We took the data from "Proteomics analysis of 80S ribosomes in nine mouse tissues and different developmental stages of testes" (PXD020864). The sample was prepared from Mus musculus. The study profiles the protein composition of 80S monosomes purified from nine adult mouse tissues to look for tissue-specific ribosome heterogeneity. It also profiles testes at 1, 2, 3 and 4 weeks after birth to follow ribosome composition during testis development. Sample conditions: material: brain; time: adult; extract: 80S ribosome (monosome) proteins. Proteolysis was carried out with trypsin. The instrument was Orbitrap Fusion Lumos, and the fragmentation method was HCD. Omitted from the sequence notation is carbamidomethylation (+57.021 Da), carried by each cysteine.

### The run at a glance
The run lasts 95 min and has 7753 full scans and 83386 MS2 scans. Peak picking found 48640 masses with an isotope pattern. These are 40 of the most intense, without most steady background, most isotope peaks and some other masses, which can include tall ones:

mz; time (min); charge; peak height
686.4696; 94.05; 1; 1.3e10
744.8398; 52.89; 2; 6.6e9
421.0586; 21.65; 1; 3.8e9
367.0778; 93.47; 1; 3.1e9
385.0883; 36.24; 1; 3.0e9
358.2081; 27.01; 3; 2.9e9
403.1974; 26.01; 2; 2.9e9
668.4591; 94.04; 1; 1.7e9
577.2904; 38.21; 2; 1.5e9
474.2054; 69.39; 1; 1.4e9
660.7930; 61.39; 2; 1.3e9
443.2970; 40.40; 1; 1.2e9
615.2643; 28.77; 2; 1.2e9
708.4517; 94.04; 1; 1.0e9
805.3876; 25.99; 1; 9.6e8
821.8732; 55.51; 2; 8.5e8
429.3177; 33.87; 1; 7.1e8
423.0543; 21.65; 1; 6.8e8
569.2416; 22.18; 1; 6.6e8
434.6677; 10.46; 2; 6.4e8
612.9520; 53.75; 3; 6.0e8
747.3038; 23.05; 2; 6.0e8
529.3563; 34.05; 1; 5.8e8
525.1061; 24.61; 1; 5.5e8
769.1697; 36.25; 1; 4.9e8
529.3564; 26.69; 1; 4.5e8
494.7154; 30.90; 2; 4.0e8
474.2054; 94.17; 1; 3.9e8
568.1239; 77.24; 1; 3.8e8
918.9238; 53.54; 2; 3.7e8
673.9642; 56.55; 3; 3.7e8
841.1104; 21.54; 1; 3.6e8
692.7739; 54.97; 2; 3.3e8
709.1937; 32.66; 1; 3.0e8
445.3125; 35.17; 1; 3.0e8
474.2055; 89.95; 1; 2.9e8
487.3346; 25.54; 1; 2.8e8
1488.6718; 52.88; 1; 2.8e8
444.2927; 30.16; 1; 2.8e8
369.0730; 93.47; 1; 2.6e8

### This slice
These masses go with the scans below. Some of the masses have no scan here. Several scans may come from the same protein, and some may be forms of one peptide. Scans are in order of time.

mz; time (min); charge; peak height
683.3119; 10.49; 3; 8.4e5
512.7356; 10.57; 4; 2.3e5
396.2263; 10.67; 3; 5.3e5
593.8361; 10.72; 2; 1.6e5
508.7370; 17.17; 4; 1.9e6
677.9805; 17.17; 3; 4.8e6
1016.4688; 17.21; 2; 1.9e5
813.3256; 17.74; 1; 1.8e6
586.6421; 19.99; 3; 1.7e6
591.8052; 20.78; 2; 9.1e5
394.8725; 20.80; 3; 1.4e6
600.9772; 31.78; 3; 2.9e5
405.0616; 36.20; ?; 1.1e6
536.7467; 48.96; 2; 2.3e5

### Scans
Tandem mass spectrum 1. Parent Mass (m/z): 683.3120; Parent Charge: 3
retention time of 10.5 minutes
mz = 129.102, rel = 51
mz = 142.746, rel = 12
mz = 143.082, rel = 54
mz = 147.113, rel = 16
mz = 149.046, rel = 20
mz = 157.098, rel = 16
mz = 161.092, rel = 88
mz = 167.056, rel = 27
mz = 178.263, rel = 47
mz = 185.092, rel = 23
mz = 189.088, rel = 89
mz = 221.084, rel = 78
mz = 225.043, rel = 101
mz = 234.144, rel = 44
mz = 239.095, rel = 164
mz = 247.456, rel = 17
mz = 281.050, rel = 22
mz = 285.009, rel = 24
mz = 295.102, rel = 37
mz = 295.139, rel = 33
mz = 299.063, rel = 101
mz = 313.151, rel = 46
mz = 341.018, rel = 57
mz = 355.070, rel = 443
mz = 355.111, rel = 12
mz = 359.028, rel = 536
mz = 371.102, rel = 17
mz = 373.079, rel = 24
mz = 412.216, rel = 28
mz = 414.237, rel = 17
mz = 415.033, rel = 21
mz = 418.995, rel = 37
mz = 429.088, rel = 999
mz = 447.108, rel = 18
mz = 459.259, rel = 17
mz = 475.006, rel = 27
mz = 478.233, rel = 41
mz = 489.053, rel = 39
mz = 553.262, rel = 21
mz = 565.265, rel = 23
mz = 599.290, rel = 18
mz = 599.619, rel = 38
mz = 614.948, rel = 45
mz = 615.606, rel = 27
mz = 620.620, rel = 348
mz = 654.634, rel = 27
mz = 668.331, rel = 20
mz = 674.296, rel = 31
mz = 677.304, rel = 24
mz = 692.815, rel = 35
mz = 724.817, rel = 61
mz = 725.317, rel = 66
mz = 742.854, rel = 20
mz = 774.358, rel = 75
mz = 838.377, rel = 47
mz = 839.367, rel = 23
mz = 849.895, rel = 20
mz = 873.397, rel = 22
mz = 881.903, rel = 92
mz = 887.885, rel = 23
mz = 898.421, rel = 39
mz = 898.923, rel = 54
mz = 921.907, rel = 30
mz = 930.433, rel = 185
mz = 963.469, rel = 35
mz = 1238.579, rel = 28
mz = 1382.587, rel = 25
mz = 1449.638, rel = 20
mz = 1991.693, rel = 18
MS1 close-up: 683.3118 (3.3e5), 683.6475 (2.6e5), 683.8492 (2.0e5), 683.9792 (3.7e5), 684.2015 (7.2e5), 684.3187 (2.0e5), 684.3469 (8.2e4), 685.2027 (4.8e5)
Assigned peaks:
- 620.620: y17(3+)
- 930.433: y17(2+)
- 881.903: y16(2+)
- 189.088: b2
- 161.092: a2
- 774.358: y14(2+)
- 725.317: y13(2+) 13C
- 724.817: y13(2+)
- 898.923: y17-64(2+) 13C
- 129.102: y1-18
- 838.377: y15(2+)
- 234.144: y2
- 478.233: y4
- 898.421: y17-64(2+)
- 674.296: y12(2+)
- 921.907: y17-17(2+)
- 677.304: precursor-18(3+)
- 565.265: y5
- 873.397: y16-17(2+)
- 414.237: y4-64
- 147.113: y1
Leading candidate: STPSQVTSEEKDGHSPM[Oxidation]SK [99%]
From: Microtubule-associated protein 1A (Map1a, Q9QYR6)

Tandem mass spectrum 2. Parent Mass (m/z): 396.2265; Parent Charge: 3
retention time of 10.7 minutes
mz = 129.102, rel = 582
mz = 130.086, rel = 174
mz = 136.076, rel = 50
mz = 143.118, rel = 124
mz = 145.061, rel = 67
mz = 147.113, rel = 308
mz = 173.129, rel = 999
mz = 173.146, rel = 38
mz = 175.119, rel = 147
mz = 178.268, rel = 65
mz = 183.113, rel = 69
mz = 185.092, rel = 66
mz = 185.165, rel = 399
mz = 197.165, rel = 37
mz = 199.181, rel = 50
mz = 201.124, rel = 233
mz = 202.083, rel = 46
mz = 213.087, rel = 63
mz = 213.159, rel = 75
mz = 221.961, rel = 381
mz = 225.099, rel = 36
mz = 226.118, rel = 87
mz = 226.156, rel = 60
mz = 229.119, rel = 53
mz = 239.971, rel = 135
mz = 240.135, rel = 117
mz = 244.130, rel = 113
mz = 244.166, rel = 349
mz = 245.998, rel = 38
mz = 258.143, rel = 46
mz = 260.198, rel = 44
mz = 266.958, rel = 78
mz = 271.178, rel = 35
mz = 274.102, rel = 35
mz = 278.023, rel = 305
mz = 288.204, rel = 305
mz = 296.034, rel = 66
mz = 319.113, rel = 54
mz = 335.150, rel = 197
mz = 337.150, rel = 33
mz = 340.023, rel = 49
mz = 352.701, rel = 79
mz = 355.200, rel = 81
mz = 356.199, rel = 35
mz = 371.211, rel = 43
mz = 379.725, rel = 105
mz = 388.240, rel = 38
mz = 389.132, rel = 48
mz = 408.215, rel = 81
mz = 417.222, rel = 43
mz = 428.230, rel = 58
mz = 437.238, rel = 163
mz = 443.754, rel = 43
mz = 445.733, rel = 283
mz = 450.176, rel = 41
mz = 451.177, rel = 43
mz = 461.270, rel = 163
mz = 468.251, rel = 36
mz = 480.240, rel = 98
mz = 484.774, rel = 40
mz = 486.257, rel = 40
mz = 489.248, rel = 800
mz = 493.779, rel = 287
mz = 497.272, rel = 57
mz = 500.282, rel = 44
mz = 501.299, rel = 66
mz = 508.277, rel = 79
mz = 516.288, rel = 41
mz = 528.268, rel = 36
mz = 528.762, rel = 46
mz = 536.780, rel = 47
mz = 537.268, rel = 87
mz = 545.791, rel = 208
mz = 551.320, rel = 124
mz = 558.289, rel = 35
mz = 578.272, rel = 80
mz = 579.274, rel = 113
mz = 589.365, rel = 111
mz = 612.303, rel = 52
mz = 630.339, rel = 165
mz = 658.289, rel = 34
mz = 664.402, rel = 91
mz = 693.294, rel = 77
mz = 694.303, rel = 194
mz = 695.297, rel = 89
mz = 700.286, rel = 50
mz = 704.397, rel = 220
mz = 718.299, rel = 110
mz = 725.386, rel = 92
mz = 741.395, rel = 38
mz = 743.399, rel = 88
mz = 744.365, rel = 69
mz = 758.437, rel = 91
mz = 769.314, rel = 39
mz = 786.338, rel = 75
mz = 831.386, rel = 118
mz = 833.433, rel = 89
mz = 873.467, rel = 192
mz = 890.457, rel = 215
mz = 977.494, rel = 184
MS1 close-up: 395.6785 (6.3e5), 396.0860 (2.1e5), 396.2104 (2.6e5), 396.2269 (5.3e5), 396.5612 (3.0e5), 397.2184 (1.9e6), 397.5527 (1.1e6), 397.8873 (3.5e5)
Assigned peaks:
- 173.129: a2
- 129.102: y1-18
- 244.166: y2
- 147.113: y1
- 493.779: y8(2+)
- 201.124: b2
- 873.467: y7
- 130.086: y1-17
- 630.339: y5
- 437.238: y7(2+)
- 379.725: y6(2+)
- 758.437: y6
- 355.200: y3-18
- 183.113: b2-18
- 501.299: y4
- 226.156: y2-18
- 428.230: y7-18(2+)
- 371.211: y6-17(2+)
- 484.774: y8-18(2+)
- 486.257: IDKE internal
Leading candidate: SLIDKEKEPK [99%]
From: Versican core protein (Vcan, Q62059)

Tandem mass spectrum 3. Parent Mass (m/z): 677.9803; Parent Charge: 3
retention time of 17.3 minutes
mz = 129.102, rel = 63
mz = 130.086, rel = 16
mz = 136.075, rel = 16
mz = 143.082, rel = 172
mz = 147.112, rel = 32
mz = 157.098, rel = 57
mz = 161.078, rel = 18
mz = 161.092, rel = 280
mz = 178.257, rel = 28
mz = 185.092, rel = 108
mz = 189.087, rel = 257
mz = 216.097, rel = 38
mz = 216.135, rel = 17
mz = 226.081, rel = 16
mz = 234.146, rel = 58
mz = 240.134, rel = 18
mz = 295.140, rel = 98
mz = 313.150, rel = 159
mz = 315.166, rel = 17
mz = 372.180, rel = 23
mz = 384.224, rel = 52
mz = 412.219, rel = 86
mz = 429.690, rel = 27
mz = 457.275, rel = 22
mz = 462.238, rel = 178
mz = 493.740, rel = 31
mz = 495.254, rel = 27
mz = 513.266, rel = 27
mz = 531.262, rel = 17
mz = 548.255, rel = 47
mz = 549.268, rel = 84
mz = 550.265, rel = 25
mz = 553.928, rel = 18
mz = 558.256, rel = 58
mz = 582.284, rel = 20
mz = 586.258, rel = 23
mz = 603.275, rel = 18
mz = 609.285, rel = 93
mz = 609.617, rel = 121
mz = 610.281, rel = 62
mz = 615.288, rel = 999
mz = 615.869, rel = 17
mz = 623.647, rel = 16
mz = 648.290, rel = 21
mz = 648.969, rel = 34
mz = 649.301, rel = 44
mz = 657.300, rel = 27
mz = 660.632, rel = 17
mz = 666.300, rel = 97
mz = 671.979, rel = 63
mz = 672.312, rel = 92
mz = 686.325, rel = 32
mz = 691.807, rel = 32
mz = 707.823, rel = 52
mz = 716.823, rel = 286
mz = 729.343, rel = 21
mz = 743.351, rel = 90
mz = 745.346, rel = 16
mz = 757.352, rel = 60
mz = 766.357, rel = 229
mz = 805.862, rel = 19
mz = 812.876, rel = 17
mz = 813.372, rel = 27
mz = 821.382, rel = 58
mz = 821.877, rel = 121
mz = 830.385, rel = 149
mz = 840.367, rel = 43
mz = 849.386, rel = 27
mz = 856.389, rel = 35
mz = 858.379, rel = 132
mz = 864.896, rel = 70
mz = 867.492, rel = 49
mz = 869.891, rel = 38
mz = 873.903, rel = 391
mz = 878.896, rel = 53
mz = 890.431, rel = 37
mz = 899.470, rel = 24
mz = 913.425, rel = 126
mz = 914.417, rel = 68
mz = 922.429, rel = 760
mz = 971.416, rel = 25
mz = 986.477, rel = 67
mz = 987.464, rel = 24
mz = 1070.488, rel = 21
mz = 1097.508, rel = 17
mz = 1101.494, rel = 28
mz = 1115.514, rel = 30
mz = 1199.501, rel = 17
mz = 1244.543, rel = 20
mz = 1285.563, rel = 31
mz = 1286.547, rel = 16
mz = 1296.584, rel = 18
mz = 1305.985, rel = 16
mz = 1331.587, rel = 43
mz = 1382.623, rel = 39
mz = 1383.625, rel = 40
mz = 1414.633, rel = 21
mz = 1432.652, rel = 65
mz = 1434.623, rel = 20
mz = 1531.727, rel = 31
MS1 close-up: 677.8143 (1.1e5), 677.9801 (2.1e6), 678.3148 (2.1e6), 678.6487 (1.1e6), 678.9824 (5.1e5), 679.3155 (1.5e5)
Relative to scan 1, the neutral mass is about 16.00 Da lighter. Recurring here: scan 1's b2, y1 and y2. Shifted by that mass, divided by the ion's charge: that scan's y4 to 462.238, y5 to 549.268, y12(2+) to 666.300, y13(2+) to 716.823, y14(2+) to 766.357.
Assigned peaks:
- 615.288: y17(3+)
- 922.429: y17(2+)
- 873.903: y16(2+)
- 716.823: y13(2+)
- 161.092: a2
- 189.087: b2
- 766.357: y14(2+)
- 462.238: y4
- 313.150: PSQ internal
- 830.385: y15(2+)
- 858.379: y8
- 913.425: y17-18(2+)
- 821.877: y15-17(2+)
- 185.092: PS internal
- 295.140: PSQ-18 internal
- 666.300: y12(2+)
- 672.312: precursor-17(3+)
- 743.351: y7
- 412.219: PSQV internal
- 549.268: y5
- 864.896: y16-18(2+)
- 986.477: y9
- 1432.652: y13
- 129.102: y1-18
- 671.979: precursor-18(3+)
- 757.352: y14-18(2+)
- 234.146: y2
- 821.382: y15-18(2+)
- 558.256: y10(2+)
- 157.098: PS-28 internal
- 707.823: y13-18(2+)
- 649.301: y18(3+) 13C
- 1331.587: y12
- 840.367: y8-18
- 216.097: SQ internal
- 648.969: y18(3+)
- 686.325: y6
- 147.112: y1
- 493.740: y9(2+)
- 1115.514: y10
- 513.266: PSQVT internal
- 657.300: y12-18(2+)
- 429.690: y8(2+)
- 372.180: y7(2+)
- 1414.633: y13-18
- 582.284: b6-18
- 1244.543: y11
- 1097.508: y10-18
- 216.135: y2-18
- 531.262: y5-18
- 315.166: SQV internal
- 130.086: y1-17
Leading candidate: STPSQVTSEEKDGHSPMSK [99%]
From: Microtubule-associated protein 1A (Map1a, Q9QYR6)

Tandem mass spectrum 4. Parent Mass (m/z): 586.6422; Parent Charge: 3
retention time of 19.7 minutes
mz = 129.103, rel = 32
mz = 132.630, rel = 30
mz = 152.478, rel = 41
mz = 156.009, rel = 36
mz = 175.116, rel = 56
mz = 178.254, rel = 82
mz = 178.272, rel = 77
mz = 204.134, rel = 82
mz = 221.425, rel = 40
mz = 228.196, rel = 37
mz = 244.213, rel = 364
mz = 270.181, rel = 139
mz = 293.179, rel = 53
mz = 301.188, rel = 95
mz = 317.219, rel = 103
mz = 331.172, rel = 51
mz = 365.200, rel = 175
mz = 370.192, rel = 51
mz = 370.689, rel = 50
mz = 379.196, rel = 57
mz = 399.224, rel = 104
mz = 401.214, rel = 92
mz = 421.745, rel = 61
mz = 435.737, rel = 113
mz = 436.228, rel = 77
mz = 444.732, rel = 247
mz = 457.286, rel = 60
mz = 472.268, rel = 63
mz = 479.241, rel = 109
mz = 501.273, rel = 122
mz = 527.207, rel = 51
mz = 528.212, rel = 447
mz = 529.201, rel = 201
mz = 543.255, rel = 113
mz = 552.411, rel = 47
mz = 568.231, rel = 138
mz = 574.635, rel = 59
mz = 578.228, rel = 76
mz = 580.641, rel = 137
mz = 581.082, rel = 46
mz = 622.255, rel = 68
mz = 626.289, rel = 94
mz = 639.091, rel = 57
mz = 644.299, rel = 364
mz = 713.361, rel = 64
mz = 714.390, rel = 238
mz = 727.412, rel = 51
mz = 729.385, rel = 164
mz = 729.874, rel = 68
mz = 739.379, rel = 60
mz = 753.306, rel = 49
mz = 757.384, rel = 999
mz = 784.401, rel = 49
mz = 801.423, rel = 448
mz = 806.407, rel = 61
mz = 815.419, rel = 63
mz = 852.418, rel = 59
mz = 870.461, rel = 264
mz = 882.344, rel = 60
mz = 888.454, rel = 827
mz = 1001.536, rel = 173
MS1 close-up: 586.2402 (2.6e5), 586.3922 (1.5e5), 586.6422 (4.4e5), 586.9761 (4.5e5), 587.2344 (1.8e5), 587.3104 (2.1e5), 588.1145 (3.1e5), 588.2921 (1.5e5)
Assigned peaks:
- 757.384: b7
- 888.454: y8
- 801.423: y7
- 644.299: b6
- 870.461: b8
- 444.732: y8(2+)
- 714.390: y6
- 1001.536: y9
- 729.385: a7
- 580.641: precursor-18(3+)
- 501.273: y9(2+)
- 543.255: b5
- 435.737: b8(2+)
- 301.188: y3
- 626.289: b6-18
- 401.214: y7(2+)
- 204.134: y2
- 806.407: b15(2+)
- 739.379: b7-18
- 457.286: y4
- 379.196: b7(2+)
- 293.179: y5(2+)
- 370.192: b7-18(2+)
- 331.172: b3
- 784.401: y7-17
- 129.103: y1-18
Leading candidate: SSRPDTLLSSEQRPGK [99%]
From: Microtubule-associated protein 1A (Map1a, Q9QYR6)

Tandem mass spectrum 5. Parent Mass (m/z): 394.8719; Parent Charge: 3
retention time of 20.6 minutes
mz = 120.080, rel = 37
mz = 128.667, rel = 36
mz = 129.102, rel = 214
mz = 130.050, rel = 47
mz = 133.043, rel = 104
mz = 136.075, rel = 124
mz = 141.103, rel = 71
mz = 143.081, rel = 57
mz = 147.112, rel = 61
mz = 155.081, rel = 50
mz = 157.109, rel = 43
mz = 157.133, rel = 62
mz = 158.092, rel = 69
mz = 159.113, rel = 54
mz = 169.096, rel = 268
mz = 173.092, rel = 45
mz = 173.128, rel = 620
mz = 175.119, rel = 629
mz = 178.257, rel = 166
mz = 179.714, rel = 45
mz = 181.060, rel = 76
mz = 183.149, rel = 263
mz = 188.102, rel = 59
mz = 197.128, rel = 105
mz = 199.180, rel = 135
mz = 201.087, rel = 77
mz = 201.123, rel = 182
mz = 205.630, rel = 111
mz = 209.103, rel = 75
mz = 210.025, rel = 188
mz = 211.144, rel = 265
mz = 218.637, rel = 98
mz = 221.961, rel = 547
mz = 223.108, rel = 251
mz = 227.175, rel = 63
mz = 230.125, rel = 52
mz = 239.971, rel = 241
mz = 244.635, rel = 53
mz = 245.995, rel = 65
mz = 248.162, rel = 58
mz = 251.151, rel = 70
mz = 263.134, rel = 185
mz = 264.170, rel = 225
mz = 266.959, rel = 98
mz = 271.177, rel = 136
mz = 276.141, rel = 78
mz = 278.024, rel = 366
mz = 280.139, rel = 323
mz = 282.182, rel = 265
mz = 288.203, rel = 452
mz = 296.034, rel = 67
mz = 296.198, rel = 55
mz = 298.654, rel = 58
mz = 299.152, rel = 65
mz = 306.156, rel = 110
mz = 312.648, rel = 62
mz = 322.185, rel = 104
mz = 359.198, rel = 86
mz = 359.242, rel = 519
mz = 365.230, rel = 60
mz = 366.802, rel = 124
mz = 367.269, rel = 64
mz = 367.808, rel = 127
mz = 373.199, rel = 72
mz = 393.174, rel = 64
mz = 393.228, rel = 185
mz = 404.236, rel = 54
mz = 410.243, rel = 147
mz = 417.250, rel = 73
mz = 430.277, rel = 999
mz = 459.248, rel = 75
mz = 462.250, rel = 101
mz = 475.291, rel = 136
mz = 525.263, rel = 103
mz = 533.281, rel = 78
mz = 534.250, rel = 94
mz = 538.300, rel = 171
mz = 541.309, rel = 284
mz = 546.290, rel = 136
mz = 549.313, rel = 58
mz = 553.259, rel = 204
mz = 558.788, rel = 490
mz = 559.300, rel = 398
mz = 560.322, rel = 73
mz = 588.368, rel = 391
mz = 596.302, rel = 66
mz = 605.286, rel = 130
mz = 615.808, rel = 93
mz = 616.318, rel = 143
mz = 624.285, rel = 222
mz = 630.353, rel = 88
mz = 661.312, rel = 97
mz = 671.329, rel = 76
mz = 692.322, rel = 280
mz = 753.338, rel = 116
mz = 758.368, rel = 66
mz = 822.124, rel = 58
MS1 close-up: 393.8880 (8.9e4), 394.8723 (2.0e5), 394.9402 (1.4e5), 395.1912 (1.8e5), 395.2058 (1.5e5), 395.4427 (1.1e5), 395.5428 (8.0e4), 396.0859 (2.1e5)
Assigned peaks:
- 430.277: y4
- 175.119: y1
- 359.242: y3
- 288.203: y2
- 280.139: b3
- 541.309: y5-18
- 624.285: b6
- 553.259: b5
- 393.228: b4
- 271.177: y2-17
- 753.338: b7
- 133.043: Imm-C(cam)
- 322.185: AHL internal
- 525.263: a5
- 630.353: y6
- 158.092: y1-17
- 312.648: b6(2+)
- 365.230: a4
- 143.081: b2
- 157.109: y1-18
Leading candidate: AAHLCAEAALR [99%]
From: Proliferation-associated protein 2G4 (Pa2g4, P50580)

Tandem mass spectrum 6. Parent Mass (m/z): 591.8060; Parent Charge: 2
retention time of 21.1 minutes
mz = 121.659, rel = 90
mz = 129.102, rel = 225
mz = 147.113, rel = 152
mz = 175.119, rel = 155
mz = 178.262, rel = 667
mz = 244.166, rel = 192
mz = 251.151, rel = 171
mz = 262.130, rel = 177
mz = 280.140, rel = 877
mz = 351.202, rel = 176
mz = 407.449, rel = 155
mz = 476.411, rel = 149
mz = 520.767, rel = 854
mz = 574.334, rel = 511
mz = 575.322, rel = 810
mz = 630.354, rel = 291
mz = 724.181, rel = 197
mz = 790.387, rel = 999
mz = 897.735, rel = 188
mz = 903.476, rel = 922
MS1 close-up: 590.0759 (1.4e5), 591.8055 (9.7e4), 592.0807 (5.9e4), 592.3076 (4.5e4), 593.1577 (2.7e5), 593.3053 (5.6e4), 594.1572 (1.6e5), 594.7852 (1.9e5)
Same neutral mass as scan 5, in a different charge state. The peaks in common include that scan's b3, y1 and y6.
Assigned peaks:
- 790.387: y7
- 903.476: y8
- 280.140: b3
- 520.767: y9(2+)
- 630.354: y6
- 262.130: b3-18
- 251.151: HL internal
- 175.119: y1
Leading candidate: AAHLCAEAALR [99%]
From: Proliferation-associated protein 2G4 (Pa2g4, P50580)

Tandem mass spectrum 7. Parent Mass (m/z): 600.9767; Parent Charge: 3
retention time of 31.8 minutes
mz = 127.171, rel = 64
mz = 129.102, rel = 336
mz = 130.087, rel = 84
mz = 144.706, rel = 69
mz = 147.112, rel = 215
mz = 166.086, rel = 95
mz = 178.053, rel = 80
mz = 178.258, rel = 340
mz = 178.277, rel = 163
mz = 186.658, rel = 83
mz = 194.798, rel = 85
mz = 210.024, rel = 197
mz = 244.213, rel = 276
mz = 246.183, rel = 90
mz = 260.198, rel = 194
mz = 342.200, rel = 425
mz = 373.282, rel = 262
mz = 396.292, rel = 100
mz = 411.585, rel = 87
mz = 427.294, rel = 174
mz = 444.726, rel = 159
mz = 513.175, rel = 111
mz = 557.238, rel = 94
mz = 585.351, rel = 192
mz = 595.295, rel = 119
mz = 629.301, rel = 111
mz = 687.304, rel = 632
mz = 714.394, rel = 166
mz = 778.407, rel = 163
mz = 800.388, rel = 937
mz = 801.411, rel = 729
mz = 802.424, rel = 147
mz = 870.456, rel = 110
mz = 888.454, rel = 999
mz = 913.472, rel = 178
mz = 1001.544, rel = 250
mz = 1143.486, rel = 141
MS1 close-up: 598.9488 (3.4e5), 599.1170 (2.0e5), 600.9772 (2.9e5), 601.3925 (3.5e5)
Assigned peaks:
- 888.454: y8
- 800.388: b7
- 801.411: y7
- 687.304: b6
- 129.102: y1-18
- 1001.544: y9
- 147.112: y1
- 585.351: y5
- 913.472: b8
- 714.394: y6
- 444.726: y8(2+)
- 595.295: precursor-17(3+)
- 870.456: y8-18
- 130.087: y1-17
Leading candidate: [Carbamyl]-SSRPDTLLSSEQRPGK [35%]
From: Microtubule-associated protein 1A (Map1a, Q9QYR6), if the peptide is right

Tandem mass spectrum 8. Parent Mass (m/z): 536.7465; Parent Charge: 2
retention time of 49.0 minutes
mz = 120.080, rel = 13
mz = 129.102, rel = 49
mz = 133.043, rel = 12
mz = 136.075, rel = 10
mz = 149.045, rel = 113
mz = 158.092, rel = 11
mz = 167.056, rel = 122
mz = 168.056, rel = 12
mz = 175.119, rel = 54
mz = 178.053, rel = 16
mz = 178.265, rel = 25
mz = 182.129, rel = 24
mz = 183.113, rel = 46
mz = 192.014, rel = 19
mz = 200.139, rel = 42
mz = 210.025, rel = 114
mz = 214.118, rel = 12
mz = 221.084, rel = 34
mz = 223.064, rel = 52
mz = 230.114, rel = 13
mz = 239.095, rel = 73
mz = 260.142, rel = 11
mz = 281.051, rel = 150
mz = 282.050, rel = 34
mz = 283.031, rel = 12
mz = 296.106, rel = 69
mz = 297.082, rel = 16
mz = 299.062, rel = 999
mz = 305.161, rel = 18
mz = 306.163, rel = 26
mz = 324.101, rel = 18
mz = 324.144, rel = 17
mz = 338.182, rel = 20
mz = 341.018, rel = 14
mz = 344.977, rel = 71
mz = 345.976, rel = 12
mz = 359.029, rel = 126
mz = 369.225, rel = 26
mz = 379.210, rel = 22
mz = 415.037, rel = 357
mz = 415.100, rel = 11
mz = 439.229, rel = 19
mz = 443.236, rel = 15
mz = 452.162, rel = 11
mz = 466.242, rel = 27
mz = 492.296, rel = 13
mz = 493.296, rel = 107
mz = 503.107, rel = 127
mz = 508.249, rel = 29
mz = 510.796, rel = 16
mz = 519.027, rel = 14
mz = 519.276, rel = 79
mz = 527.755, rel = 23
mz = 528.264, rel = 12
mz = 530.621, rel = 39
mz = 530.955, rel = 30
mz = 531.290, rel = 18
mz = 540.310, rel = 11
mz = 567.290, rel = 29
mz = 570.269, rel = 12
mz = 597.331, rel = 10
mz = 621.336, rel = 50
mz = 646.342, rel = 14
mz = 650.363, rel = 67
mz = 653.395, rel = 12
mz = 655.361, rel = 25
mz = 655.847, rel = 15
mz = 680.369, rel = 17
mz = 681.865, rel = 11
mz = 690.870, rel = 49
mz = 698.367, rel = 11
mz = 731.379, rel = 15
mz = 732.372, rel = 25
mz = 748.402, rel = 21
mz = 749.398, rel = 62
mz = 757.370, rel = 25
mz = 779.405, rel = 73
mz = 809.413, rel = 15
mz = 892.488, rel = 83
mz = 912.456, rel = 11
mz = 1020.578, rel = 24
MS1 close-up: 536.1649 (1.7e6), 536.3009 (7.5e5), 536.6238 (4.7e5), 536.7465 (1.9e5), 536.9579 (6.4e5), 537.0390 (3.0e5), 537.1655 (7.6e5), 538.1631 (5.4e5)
Assigned peaks:
- 296.106: a2
- 749.398: y6
- 175.119: y1
- 621.336: y5
- 508.249: y4
- 732.372: y6-17
- 379.210: y3
- 324.101: b2
- 731.379: y6-18
- 120.080: Imm-F
- 133.043: a1
- 452.162: b3
- 912.456: y7
- 158.092: y1-17
- 136.075: Imm-Y
Leading candidate: CYQLEFGR [90%]
From: Annexin A7 (Anxa7, Q07076)
Probably co-isolated: SGKGPILM[Oxidation]ELQTYR, charge 3, m/z 536.95; its peaks: y2 338.182, y3 439.229, b6 540.310, y4 567.290, b7 653.395, y5 680.369, y6 809.413

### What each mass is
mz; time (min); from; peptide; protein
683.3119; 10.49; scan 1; STPSQVTSEEKDGHSPM[Oxidation]SK; Map1a
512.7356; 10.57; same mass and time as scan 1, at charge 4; STPSQVTSEEKDGHSPM[Oxidation]SK; Map1a
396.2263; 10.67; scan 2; SLIDKEKEPK; Vcan
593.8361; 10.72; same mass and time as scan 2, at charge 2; SLIDKEKEPK; Vcan
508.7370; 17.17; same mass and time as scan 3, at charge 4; STPSQVTSEEKDGHSPMSK; Map1a
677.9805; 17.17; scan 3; STPSQVTSEEKDGHSPMSK; Map1a
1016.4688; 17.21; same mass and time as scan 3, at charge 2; STPSQVTSEEKDGHSPMSK; Map1a
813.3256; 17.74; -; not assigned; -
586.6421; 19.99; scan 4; SSRPDTLLSSEQRPGK; Map1a
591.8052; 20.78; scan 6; AAHLCAEAALR; Pa2g4
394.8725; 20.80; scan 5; AAHLCAEAALR; Pa2g4
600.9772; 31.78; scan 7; [Carbamyl]-SSRPDTLLSSEQRPGK (only a guess); Map1a, if the peptide is right
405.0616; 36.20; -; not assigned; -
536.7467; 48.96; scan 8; CYQLEFGR; Anxa7

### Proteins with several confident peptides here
- Scans 1, 3 and 4: 2 peptides of Microtubule-associated protein 1A (Map1a, Q9QYR6). These scans cover residues 2378-2393 and 2623-2641 of its 2776 residues. Scan 7 may belong here too.